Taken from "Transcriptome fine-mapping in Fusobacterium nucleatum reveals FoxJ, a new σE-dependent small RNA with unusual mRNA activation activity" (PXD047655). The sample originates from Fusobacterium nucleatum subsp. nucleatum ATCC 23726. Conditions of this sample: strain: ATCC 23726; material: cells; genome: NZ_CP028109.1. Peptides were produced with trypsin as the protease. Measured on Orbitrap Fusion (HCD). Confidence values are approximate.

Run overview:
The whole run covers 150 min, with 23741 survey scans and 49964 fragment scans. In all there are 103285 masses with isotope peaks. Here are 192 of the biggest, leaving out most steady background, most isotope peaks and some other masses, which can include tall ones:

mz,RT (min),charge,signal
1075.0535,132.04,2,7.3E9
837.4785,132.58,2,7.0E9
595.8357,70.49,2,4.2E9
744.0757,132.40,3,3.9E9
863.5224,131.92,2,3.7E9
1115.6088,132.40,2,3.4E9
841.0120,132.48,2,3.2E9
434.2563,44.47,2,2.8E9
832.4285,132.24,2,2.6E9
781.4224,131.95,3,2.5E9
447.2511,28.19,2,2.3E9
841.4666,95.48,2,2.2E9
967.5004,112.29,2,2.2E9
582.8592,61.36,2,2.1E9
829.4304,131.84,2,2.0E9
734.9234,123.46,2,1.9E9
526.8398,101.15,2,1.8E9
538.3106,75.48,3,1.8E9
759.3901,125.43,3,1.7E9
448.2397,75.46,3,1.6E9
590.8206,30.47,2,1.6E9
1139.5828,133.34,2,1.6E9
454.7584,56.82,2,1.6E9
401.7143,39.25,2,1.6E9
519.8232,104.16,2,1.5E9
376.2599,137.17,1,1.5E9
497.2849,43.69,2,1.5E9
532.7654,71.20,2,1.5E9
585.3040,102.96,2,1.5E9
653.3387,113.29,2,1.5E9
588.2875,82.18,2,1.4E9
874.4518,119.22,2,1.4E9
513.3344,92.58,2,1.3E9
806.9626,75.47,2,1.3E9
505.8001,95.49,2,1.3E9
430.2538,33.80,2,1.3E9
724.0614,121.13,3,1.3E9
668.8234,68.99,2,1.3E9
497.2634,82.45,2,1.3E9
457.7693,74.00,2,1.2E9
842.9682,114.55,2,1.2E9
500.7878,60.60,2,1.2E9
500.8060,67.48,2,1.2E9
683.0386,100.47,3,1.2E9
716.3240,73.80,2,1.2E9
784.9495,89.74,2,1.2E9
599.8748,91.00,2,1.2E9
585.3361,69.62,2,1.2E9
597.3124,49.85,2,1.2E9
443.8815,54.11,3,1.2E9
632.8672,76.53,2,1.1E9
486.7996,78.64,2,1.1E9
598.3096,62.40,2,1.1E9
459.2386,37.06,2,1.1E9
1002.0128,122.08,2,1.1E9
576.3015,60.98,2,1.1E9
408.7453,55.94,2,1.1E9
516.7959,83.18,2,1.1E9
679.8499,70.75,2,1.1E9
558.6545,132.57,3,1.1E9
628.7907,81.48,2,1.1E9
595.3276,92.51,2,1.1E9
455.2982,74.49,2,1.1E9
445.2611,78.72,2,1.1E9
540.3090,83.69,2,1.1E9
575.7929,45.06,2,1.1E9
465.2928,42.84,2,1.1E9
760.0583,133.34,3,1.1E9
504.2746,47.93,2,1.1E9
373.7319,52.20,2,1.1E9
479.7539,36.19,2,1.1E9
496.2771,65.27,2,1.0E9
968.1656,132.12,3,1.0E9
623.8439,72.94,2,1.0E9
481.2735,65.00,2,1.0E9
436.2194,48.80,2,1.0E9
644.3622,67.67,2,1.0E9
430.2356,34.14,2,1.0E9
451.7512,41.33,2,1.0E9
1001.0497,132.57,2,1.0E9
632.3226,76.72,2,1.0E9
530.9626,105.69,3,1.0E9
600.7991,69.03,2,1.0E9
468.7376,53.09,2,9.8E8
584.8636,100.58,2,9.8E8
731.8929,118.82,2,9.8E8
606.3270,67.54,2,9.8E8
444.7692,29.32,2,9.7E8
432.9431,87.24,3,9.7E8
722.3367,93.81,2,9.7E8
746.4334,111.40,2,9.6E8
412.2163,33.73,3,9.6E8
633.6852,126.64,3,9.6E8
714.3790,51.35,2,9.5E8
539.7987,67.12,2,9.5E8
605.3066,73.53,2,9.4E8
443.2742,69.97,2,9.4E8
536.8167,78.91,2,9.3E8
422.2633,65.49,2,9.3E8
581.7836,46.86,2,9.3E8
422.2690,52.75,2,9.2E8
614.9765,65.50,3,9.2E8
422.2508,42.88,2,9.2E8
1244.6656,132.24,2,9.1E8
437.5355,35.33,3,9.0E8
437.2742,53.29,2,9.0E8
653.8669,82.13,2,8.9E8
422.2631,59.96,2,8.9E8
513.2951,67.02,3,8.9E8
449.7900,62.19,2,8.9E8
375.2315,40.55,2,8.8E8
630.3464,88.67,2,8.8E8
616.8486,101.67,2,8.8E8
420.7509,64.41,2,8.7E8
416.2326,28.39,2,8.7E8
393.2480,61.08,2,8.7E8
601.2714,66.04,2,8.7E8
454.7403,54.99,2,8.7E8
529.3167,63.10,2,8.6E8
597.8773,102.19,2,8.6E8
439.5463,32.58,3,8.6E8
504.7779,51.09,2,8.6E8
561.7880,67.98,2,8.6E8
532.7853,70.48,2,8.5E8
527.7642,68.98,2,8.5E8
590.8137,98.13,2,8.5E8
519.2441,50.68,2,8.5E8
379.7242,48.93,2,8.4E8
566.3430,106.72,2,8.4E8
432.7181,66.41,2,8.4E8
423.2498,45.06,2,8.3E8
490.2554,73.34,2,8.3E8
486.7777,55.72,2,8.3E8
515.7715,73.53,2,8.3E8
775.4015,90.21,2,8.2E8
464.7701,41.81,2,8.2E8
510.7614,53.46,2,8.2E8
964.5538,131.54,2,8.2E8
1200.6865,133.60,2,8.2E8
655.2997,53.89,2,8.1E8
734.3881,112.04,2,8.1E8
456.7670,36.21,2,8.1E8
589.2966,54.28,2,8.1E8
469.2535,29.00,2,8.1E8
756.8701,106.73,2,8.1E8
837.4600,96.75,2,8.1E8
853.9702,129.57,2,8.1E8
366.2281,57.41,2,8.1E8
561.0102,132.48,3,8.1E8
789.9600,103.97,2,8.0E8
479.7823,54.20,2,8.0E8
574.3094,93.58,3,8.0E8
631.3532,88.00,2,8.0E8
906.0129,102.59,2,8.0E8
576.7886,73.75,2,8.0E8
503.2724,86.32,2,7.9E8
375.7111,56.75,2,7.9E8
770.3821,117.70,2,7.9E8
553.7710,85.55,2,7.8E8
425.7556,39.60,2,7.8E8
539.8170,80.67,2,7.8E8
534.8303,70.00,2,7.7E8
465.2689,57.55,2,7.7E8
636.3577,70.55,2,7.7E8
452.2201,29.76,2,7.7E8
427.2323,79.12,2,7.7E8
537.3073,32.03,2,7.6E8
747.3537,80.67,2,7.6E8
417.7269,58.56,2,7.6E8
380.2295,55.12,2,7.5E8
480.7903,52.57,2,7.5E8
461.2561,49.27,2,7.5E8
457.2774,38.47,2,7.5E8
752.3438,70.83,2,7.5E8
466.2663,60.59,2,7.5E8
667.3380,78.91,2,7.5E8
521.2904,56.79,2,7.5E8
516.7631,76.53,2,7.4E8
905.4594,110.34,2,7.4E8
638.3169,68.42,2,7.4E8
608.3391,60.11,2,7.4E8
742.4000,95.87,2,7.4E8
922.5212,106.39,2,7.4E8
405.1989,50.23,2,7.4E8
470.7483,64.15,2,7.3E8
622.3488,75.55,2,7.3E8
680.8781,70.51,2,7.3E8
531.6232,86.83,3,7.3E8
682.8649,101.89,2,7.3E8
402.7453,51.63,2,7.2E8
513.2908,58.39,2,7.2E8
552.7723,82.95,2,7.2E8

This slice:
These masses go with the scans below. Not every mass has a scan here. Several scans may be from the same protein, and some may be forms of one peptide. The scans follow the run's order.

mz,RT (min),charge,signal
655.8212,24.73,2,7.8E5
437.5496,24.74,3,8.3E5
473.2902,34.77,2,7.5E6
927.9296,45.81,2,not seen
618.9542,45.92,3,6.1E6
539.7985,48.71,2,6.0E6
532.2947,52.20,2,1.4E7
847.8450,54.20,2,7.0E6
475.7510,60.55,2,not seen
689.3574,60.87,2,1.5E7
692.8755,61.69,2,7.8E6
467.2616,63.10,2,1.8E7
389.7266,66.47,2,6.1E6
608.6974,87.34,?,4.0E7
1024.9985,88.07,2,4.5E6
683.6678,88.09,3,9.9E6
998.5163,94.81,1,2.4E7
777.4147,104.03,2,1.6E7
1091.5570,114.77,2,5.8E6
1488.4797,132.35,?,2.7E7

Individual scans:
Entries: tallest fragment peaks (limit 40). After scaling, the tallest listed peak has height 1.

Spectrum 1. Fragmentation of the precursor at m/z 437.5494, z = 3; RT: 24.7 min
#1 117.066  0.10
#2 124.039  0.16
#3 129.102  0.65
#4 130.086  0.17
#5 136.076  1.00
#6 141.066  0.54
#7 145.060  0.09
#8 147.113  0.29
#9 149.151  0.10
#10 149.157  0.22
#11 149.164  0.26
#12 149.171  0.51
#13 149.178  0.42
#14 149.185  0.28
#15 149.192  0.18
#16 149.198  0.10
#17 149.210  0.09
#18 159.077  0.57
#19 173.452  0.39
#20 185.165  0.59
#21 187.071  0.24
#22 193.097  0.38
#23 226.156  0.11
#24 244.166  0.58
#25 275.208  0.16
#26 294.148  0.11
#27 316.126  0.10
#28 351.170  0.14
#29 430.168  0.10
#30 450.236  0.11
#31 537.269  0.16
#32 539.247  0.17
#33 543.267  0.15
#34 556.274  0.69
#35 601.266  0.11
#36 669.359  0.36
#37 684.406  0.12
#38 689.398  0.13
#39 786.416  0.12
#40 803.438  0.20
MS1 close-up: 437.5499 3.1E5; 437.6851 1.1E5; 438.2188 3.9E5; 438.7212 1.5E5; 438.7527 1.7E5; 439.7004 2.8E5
Peak assignments:
147.113  y1+ +K
275.208  y2+ +K
689.398  y6+
803.438  y7+ +N
187.071  b2+ +GE
129.102  y1-H2O+
130.086  y1-NH3+
786.416  y7-NH3+
159.077  a2+
316.126  int(NSN)
430.168  int(NSNN)
136.076  immonium Y
Candidates, best first:
- GETGYNSNNVKK, probability 0.90

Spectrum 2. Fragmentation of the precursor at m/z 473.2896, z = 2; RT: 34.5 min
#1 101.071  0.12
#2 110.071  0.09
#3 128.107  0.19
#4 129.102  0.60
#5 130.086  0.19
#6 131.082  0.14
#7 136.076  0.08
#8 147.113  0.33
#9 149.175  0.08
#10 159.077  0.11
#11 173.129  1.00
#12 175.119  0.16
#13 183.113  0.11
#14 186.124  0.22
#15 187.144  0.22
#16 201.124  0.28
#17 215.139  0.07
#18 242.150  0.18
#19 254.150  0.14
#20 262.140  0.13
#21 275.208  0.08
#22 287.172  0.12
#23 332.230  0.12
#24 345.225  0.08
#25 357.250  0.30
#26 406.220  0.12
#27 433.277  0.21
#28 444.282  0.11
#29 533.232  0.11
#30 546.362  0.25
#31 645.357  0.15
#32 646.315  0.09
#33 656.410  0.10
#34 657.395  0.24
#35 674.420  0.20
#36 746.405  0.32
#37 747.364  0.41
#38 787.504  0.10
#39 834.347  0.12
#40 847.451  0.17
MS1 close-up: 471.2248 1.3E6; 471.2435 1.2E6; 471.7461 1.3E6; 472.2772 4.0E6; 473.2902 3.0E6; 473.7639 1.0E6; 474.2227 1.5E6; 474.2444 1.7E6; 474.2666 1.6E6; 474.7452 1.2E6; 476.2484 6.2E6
Peak assignments:
147.113  y1+ +K
275.208  y2+ +K
332.230  y3+ +G
433.277  y4+ +T
546.362  y5+ +L
674.420  y6+ +Q
787.504  y7+ +I
159.077  b2+ +GT
129.102  y1-H2O+
130.086  y1-NH3+
656.410  y6-H2O+
657.395  y6-NH3+
254.150  b3-H2O+
131.082  a2+
287.172  int(TGK)
101.071  immonium Q
Candidates, best first:
- GTIQLTGKK, probability 0.99
Likely interfering peptide: VTTSNSPLK (2+, m/z 473.76): b2+ 201.124, y3+ 357.250, y4+ 444.282, y6+ 645.357, y7+ 746.405, y8+ 847.451

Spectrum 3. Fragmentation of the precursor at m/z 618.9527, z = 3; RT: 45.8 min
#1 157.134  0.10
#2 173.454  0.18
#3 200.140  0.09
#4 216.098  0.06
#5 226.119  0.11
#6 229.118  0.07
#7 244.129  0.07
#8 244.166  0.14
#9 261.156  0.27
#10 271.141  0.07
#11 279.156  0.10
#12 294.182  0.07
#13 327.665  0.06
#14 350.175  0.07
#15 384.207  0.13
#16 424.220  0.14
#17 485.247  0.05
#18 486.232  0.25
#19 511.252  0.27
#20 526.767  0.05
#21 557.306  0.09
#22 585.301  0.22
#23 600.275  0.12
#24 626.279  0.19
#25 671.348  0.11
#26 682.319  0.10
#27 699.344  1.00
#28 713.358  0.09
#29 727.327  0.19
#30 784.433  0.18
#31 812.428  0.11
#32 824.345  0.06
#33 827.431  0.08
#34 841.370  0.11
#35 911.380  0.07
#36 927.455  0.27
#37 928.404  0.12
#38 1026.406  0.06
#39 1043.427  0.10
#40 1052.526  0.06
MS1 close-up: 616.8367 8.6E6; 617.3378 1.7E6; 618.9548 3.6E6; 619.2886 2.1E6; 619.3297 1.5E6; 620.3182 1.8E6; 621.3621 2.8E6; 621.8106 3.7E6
Peak assignments:
261.156  y2+ +NK
424.220  y3+ +Y
511.252  y4+ +S
626.279  y5+ +D
727.327  y6+ +T
841.370  y7+ +N
928.404  y8+ +S
1043.427  y9+ +D
486.232  b4+
585.301  b5+ +V
699.344  b6+ +N
350.175  b6++
812.428  b7+ +L
927.455  b8+ +D
244.129  y2-NH3+
824.345  y7-NH3+
911.380  y8-NH3+
1026.406  y9-NH3+
682.319  b6-NH3+
557.306  a5+
671.348  a6+
784.433  a7+
216.098  int(NT)
229.118  int(LD)
485.247  int(RDVN)
Candidates, best first:
- VDRDVNLDSNTDSYNK, probability 0.99

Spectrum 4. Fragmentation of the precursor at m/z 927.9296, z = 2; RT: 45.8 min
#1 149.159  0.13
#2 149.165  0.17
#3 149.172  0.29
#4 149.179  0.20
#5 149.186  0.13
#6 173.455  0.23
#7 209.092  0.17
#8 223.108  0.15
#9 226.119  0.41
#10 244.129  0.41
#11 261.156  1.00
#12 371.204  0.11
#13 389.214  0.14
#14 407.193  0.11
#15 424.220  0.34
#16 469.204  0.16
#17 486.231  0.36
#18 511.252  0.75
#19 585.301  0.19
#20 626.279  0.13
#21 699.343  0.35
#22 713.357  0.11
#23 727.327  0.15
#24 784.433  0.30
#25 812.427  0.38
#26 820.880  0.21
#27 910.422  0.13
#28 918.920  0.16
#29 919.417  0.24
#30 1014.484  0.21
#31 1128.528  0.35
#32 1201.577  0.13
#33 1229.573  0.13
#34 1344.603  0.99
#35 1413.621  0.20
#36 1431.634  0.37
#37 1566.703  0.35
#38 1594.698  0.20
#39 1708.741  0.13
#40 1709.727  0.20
The same neutral mass as scan 3, in a different charge state and at about the same time. Recurring here: scan 3's b5+, b6+, b7+, y2+, y3+, y4+, y5+ and y6+.
Peak assignments:
261.156  y2+ +NK
424.220  y3+ +Y
511.252  y4+ +S
626.279  y5+ +D
727.327  y6+ +T
820.880  y14++
371.204  b3+ +VDR
486.231  b4+ +D
585.301  b5+ +V
699.343  b6+ +N
812.427  b7+ +L
1014.484  b9+ +DS
1128.528  b10+ +N
1229.573  b11+ +T
1344.603  b12+ +D
1431.634  b13+ +S
1594.698  b14+ +Y
1708.741  b15+ +N
244.129  y2-NH3+
407.193  y3-NH3+
469.204  b4-NH3+
910.422  b8-NH3+
1413.621  b13-H2O+
784.433  a7+
1201.577  a11+
1566.703  a14+
918.920  p-H2O++
919.417  p-NH3++
Candidates, best first:
- VDRDVNLDSNTDSYNK, probability 0.99

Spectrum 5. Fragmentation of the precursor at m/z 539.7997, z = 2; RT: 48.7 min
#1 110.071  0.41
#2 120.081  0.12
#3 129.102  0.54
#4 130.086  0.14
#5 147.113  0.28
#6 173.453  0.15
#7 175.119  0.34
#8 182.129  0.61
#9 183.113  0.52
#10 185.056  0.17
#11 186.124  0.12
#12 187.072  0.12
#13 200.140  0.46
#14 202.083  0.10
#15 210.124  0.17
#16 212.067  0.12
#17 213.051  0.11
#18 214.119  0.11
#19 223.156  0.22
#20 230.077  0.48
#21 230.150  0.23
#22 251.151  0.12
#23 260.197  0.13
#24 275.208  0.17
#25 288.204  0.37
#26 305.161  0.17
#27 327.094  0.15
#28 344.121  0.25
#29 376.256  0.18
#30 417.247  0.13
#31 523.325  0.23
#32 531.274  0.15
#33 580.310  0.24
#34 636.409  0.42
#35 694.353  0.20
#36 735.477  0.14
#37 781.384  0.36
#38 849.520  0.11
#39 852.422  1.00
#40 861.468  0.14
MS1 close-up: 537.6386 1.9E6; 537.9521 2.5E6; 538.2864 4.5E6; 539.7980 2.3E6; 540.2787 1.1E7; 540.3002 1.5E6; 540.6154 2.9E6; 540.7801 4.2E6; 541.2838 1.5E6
Peak assignments:
147.113  y1+ +K
275.208  y2+ +K
376.256  y3+ +T
523.325  y4+ +F
636.409  y5+ +L
735.477  y6+ +V
849.520  y7+ +N
230.077  b2+ +DN
344.121  b3+ +N
129.102  y1-H2O+
130.086  y1-NH3+
212.067  b2-H2O+
213.051  b2-NH3+
327.094  b3-NH3+
202.083  a2+
120.081  immonium F
Candidates, best first:
- DNNVLFTKK, probability 0.99
Likely interfering peptide: QVASNYELR (2+, m/z 540.28): y1+ 175.119, y2+ 288.204, y3+ 417.247, y4+ 580.310, y5+ 694.353, y6+ 781.384, y7+ 852.422

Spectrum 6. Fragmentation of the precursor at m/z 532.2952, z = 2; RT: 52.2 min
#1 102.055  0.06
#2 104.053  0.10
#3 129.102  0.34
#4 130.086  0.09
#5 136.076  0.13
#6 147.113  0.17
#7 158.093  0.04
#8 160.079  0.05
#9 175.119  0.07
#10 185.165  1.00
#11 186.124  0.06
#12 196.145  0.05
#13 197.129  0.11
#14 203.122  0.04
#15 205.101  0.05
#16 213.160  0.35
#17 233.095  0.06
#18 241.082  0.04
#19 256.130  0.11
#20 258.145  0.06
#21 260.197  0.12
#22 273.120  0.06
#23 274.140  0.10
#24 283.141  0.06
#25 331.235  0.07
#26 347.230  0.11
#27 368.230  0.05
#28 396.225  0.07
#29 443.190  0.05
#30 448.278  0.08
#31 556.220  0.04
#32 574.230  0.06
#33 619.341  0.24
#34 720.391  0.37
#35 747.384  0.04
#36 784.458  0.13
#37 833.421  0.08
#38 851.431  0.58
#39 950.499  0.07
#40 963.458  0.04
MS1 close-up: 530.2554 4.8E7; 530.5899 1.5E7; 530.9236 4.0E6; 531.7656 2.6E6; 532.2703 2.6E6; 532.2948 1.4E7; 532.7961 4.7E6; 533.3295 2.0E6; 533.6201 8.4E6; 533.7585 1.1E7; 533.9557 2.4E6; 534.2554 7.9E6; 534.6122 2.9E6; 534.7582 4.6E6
Peak assignments:
147.113  y1+ +K
260.197  y2+ +I
347.230  y3+ +S
448.278  y4+ +T
619.341  y6+ +GN
720.391  y7+ +T
851.431  y8+ +M
950.499  y9+ +V
213.160  b2+ +LV
129.102  y1-H2O+
130.086  y1-NH3+
833.421  y8-H2O+
185.165  a2+
205.101  int(MT-CO)
233.095  int(MT)
273.120  int(TGN)
104.053  immonium M
Candidates, best first:
- LVMTGNTSIK, probability 0.99

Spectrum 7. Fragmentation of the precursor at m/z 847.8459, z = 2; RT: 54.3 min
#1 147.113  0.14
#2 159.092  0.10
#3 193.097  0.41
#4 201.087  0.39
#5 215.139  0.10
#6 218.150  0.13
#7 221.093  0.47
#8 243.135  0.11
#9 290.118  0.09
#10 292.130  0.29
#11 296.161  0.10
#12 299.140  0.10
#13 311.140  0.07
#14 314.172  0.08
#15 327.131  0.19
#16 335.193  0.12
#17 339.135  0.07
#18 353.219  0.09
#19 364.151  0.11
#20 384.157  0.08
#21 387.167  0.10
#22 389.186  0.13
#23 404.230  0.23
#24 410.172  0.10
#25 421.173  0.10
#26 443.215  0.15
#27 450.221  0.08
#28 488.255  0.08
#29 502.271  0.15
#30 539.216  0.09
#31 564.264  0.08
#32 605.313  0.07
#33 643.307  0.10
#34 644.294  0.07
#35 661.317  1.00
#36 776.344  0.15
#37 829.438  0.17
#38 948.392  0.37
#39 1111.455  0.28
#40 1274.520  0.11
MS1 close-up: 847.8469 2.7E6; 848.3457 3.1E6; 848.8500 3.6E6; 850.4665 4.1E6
Peak assignments:
147.113  y1+ +K
335.193  y3+ +ST
450.221  y4+ +D
564.264  y5+ +N
661.317  y6+ +P
776.344  y7+ +D
948.392  y9+ +GD
1111.455  y10+ +Y
1274.520  y11+ +Y
221.093  b2+ +GY
292.130  b3+ +A
421.173  b4+ +E
643.307  y6-H2O+
644.294  y6-NH3+
193.097  a2+
201.087  int(AE)
327.131  int(DPN)
364.151  int(YAE)
384.157  int(YYG)
Candidates, best first:
- GYAEYYGDDPNDSTK, probability 0.99

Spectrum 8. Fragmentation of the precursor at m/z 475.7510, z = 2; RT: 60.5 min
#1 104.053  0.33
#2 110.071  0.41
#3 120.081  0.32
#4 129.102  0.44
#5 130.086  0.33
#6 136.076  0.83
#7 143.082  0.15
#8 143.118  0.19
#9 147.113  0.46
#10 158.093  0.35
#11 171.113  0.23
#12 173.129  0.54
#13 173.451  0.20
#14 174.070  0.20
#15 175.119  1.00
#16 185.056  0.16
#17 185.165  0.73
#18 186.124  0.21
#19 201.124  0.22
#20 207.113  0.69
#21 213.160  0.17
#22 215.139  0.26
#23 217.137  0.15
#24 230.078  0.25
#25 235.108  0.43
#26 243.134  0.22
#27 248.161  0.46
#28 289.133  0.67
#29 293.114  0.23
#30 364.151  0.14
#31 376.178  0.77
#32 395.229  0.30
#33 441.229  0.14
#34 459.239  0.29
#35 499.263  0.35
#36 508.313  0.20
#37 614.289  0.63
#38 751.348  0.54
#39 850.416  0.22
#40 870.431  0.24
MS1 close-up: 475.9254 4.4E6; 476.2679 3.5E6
Compared with scan 5, this peptide measures about 128.10 Da lighter. Recurring here: scan 5's b2+ and y1+. Shifted by that mass: scan 5's y3+ to 248.161 (y2+ here), y4+ to 395.229 (y3+ here), y5+ to 508.313 (y4+ here).
Peak assignments:
147.113  y1+ +K
248.161  y2+ +T
395.229  y3+ +F
508.313  y4+ +L
230.078  b2+ +DN
129.102  y1-H2O+
130.086  y1-NH3+
120.081  immonium F
Candidates, best first:
- DNNVLFTK, probability 0.99

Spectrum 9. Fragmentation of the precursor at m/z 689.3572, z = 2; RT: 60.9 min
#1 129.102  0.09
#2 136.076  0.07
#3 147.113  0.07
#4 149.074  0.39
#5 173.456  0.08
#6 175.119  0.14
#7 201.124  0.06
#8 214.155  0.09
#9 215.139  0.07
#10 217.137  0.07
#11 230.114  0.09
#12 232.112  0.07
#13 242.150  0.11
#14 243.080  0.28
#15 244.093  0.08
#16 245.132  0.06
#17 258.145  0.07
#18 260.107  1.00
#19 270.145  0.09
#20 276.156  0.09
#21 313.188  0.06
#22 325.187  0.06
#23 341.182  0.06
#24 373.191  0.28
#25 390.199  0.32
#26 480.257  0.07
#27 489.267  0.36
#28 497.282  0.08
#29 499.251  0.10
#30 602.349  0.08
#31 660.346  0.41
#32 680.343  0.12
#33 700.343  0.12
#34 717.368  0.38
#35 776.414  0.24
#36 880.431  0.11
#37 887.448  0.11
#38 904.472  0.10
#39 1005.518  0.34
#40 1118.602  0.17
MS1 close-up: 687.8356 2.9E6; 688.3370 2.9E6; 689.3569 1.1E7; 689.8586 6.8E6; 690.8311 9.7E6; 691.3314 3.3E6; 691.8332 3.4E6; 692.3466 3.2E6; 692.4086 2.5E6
Peak assignments:
147.113  y1+ +K
276.156  y2+ +E
390.199  y3+ +N
489.267  y4+ +V
602.349  y5+ +I
776.414  y7+ +SS
904.472  y8+ +Q
1005.518  y9+ +T
1118.602  y10+ +I
260.107  b2+ +MQ
373.191  b3+ +I
129.102  y1-H2O+
258.145  y2-H2O+
887.448  y8-NH3+
243.080  b2-NH3+
232.112  a2+
201.124  int(SI)
214.155  int(QI-CO)
215.139  int(IT)
230.114  int(TQ)
242.150  int(QI)
244.093  int(NE)
Candidates, best first:
- MQITQSSIVNEK, probability 0.99
Likely interfering peptide: RLFNADYPPQR (2+, m/z 688.86): y1+ 175.119, y4+ 497.282, y5+ 660.346, b6+ 717.368, b7+ 880.431

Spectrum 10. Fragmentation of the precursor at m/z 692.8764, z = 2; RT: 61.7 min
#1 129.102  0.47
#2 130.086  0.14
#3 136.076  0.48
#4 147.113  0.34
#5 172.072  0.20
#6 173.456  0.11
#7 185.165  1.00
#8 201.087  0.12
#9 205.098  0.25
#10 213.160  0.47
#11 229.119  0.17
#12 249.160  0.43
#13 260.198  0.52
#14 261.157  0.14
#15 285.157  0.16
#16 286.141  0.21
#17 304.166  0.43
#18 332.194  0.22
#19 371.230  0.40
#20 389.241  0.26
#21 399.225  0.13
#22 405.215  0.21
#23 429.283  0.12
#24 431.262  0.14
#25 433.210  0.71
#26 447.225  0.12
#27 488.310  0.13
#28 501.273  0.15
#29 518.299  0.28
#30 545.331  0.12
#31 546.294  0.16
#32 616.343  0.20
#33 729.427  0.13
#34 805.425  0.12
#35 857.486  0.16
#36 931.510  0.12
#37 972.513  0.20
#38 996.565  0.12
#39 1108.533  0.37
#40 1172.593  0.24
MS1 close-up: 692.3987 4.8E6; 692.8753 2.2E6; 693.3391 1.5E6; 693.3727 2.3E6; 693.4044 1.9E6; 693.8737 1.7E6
Peak assignments:
147.113  y1+ +K
261.157  y2+ +N
332.194  y3+ +A
431.262  y4+ +V
616.343  y6+ +NA
729.427  y7+ +I
857.486  y9+ +GA
972.513  y10+ +D
1172.593  y12+ +AE
213.160  b2+ +VI
129.102  y1-H2O+
130.086  y1-NH3+
185.165  a2+
285.157  int(NAV)
Candidates, best first:
- VIAEDGAINAVANK, probability 0.99

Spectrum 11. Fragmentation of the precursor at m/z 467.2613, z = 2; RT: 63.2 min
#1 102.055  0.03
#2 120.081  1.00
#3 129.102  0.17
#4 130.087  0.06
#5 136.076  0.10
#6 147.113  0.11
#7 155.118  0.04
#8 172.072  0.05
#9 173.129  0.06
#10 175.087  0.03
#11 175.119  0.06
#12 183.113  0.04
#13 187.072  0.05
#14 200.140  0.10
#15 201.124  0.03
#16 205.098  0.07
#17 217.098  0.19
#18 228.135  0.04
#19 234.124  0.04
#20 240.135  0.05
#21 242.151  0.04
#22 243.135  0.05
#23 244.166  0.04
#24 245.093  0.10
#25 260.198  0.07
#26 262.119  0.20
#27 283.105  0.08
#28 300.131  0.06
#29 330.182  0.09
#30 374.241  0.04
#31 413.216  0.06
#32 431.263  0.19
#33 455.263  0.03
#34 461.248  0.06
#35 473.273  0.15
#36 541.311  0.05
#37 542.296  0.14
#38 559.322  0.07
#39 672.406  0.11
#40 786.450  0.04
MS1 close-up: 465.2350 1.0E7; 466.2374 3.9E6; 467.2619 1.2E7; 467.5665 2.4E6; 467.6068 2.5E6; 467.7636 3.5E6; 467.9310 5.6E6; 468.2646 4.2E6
Peak assignments:
147.113  y1+ +K
260.198  y2+ +L
374.241  y3+ +N
431.263  y4+ +G
559.322  y5+ +Q
672.406  y6+ +I
786.450  y7+ +N
262.119  b2+ +FN
129.102  y1-H2O+
130.087  y1-NH3+
542.296  y5-NH3+
245.093  b2-NH3+
234.124  a2+
172.072  int(GN)
200.140  int(NI-CO)
228.135  int(NI)
242.151  int(IQ)
300.131  int(QGN)
413.216  int(NIQG)
120.081  immonium F
Candidates, best first:
- FNIQGNLK, probability 0.99

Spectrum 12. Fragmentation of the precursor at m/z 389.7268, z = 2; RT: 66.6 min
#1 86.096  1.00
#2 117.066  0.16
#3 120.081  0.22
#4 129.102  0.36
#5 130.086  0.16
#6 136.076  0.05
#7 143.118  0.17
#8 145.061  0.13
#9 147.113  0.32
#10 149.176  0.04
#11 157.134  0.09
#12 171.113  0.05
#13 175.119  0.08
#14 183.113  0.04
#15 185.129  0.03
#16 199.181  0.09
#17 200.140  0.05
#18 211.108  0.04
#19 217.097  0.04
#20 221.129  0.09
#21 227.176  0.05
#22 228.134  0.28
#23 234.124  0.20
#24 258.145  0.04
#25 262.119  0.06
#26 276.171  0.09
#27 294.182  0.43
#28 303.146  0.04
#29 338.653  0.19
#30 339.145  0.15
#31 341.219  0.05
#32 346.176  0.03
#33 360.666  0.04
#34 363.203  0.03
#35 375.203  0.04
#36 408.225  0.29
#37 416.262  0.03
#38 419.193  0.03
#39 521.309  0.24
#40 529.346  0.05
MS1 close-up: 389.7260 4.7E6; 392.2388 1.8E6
Peak assignments:
147.113  y1+ +K
294.182  y2+ +F
408.225  y3+ +N
521.309  y4+ +I
145.061  b2+ +SG
258.145  b3+ +I
129.102  y1-H2O+
130.086  y1-NH3+
276.171  y2-H2O+
117.066  a2+
143.118  int(GI-CO)
171.113  int(GI)
199.181  int(II-CO)
200.140  int(IN-CO)
227.176  int(II)
228.134  int(IN)
234.124  int(NF-CO)
262.119  int(NF)
341.219  int(IIN)
375.203  int(INF)
86.096  immonium L/I
120.081  immonium F
Candidates, best first:
- SGIINFK, probability 0.99

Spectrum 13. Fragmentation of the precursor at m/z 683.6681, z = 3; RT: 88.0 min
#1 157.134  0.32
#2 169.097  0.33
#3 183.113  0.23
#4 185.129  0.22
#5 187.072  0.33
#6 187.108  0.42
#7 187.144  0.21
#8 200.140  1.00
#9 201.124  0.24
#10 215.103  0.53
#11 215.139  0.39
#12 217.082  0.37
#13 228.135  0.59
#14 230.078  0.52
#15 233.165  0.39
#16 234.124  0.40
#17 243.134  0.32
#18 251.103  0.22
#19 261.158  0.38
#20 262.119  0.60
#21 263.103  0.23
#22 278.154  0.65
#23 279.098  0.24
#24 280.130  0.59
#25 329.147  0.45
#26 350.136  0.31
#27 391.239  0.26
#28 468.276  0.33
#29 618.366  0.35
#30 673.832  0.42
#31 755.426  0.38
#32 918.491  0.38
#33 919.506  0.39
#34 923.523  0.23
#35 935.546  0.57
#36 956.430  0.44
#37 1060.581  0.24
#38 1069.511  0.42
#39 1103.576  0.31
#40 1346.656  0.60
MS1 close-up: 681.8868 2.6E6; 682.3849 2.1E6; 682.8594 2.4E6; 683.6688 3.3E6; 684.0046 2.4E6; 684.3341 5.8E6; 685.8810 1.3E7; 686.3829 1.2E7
Peak assignments:
278.154  y2+ +MK
391.239  y3+ +L
618.366  y5+ +NL
755.426  y6+ +H
918.491  y7+ +Y
1103.576  y9+ +GQ
1346.656  y12+ +GGE
673.832  y12++
215.103  b2+ +VD
329.147  b3+ +N
187.108  a2+
228.135  int(LGG)
Candidates, best first:
- VDNFNLGGEGQYHNLLMK, probability 0.99

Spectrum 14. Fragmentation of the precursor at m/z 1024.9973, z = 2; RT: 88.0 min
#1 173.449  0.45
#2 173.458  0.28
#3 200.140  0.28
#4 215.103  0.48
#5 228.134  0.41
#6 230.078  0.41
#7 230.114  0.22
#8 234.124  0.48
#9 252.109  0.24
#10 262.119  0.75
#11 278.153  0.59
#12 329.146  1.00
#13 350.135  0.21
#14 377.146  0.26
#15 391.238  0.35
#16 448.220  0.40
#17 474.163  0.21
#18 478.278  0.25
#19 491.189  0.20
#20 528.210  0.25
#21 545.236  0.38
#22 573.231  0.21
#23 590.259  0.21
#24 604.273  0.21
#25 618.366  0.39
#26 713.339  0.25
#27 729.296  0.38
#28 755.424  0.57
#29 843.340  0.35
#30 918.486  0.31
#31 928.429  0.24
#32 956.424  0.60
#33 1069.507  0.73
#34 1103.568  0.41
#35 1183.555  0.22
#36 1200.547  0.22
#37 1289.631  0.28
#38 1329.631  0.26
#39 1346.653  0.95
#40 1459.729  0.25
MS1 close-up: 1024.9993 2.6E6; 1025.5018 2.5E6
The same neutral mass as scan 13, at another charge and at about the same time. The peaks in common include scan 13's b3+, y2+, y3+, y5+, y6+, y7+, y9+ and y12+.
Peak assignments:
278.153  y2+ +MK
391.238  y3+ +L
618.366  y5+ +NL
755.424  y6+ +H
918.486  y7+ +Y
1103.568  y9+ +GQ
1289.631  y11+ +GE
1346.653  y12+ +G
1459.729  y13+ +L
215.103  b2+ +VD
329.146  b3+ +N
590.259  b5+ +FN
1329.631  y12-NH3+
573.231  b5-NH3+
200.140  int(NL-CO)
228.134  int(NL)
230.078  int(DN)
234.124  int(NF-CO)
252.109  int(HN)
262.119  int(NF)
377.146  int(DNF)
478.278  int(HNLL)
491.189  int(DNFN)
Candidates, best first:
- VDNFNLGGEGQYHNLLMK, probability 0.99

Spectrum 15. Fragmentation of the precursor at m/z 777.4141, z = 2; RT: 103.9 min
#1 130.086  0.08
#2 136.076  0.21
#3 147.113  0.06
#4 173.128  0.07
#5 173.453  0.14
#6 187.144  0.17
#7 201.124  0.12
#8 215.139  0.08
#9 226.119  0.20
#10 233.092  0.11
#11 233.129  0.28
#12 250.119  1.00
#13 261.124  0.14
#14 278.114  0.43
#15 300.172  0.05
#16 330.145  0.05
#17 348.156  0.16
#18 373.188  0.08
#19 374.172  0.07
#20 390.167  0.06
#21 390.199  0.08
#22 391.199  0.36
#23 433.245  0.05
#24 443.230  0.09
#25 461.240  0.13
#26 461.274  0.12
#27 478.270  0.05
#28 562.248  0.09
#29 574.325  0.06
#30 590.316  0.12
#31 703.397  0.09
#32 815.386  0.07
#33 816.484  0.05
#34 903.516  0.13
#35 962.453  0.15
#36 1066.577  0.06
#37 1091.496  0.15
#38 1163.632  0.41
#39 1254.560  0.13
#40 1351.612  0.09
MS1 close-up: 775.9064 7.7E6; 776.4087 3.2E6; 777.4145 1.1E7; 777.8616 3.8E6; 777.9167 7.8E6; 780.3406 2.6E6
Peak assignments:
147.113  y1+ +K
461.274  y4+ +SNL
590.316  y5+ +E
703.397  y6+ +I
816.484  y7+ +L
903.516  y8+ +S
1066.577  y9+ +Y
1163.632  y10+ +P
278.114  b2+ +NY
391.199  b3+ +I
130.086  y1-NH3+
373.188  b3-H2O+
374.172  b3-NH3+
250.119  a2+
173.128  int(SL-CO)
201.124  int(SL)
233.129  int(PY-CO)
261.124  int(PY)
330.145  int(PYS-H2O)
348.156  int(PYS)
461.240  int(IPYS)
574.325  int(PYSLI)
136.076  immonium Y
Candidates, best first:
- NYIPYSLIESNLK, probability 0.99
Likely interfering peptide: TTPYEFYQYWR (2+, m/z 777.36): y5+ 815.386, y6+ 962.453, y7+ 1091.496, y8+ 1254.560, y9+ 1351.612

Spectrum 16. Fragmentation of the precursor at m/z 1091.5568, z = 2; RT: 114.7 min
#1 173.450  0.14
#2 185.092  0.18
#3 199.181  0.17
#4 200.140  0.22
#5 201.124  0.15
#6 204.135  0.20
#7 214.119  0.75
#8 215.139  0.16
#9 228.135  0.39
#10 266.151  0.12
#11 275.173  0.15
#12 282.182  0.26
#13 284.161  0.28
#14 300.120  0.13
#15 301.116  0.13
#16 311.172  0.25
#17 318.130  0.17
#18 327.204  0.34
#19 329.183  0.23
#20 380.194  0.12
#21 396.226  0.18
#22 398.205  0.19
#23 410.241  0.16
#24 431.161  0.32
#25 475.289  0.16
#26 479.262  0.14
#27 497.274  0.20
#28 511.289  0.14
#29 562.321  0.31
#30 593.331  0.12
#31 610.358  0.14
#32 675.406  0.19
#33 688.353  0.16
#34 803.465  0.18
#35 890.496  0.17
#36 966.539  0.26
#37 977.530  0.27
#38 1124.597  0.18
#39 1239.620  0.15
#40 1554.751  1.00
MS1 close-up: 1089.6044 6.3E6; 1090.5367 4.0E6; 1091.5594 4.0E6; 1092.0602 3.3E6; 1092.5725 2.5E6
Peak assignments:
204.135  y2+ +GK
275.173  y3+ +A
475.289  y5+ +SL
562.321  y6+ +S
675.406  y7+ +L
803.465  y9+ +GA
890.496  y10+ +S
977.530  y11+ +S
1124.597  y12+ +F
1239.620  y13+ +D
1554.751  y16+ +PSM
214.119  b2+ +VN
327.204  b3+ +L
410.241  b4-H2O+
497.274  b5-H2O+
610.358  b6-H2O+
185.092  int(PS)
200.140  int(NL-CO)
201.124  int(SL)
215.139  int(LT)
228.135  int(NL)
311.172  int(NLT-H2O)
329.183  int(NLT)
431.161  int(PSMD)
Candidates, best first:
- VNLTSLPSMDFSSGALSSLAGK, probability 0.99

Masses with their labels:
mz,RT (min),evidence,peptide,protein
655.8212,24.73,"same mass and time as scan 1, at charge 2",GETGYNSNNVKK,Autotransporter beta-domain protein (D5RBA3)
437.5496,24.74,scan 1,GETGYNSNNVKK,Autotransporter beta-domain protein (D5RBA3)
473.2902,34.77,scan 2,GTIQLTGKK,Autotransporter beta-domain protein (D5RBA3)
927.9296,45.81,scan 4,VDRDVNLDSNTDSYNK,Autotransporter beta-domain protein (D5RBA3)
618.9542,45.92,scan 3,VDRDVNLDSNTDSYNK,Autotransporter beta-domain protein (D5RBA3)
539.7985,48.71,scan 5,DNNVLFTKK,Autotransporter beta-domain protein (D5RBA3)
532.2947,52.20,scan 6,LVMTGNTSIK,Autotransporter beta-domain protein (D5RBA3)
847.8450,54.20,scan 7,GYAEYYGDDPNDSTK,Autotransporter beta-domain protein (D5RBA3)
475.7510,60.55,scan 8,DNNVLFTK,Autotransporter beta-domain protein (D5RBA3)
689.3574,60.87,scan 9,MQITQSSIVNEK,Autotransporter beta-domain protein (D5RBA3)
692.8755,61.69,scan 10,VIAEDGAINAVANK,Autotransporter beta-domain protein (D5RBA3)
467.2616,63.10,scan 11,FNIQGNLK,Autotransporter beta-domain protein (D5RBA3)
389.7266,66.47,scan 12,SGIINFK,Autotransporter beta-domain protein (D5RBA3)
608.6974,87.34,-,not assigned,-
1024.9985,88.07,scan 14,VDNFNLGGEGQYHNLLMK,Autotransporter beta-domain protein (D5RBA3)
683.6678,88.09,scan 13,VDNFNLGGEGQYHNLLMK,Autotransporter beta-domain protein (D5RBA3)
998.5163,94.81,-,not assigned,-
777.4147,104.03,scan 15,NYIPYSLIESNLK,Autotransporter beta-domain protein (D5RBA3)
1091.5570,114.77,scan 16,VNLTSLPSMDFSSGALSSLAGK,Autotransporter beta-domain protein (D5RBA3)
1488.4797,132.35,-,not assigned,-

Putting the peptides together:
- Scans 1, 2, 3, 4, 5, 6, 7, 8, 9, 10, 11, 12, 13, 14, 15 and 16: 14 peptides of Autotransporter beta-domain protein (HMPREF0397_0488, D5RBA3). These scans cover residues 594-605, 660-677, 732-741, 784-798, 859-888, 906-913, 969-990, 998-1038 and 1069-1077 of its 2122 residues.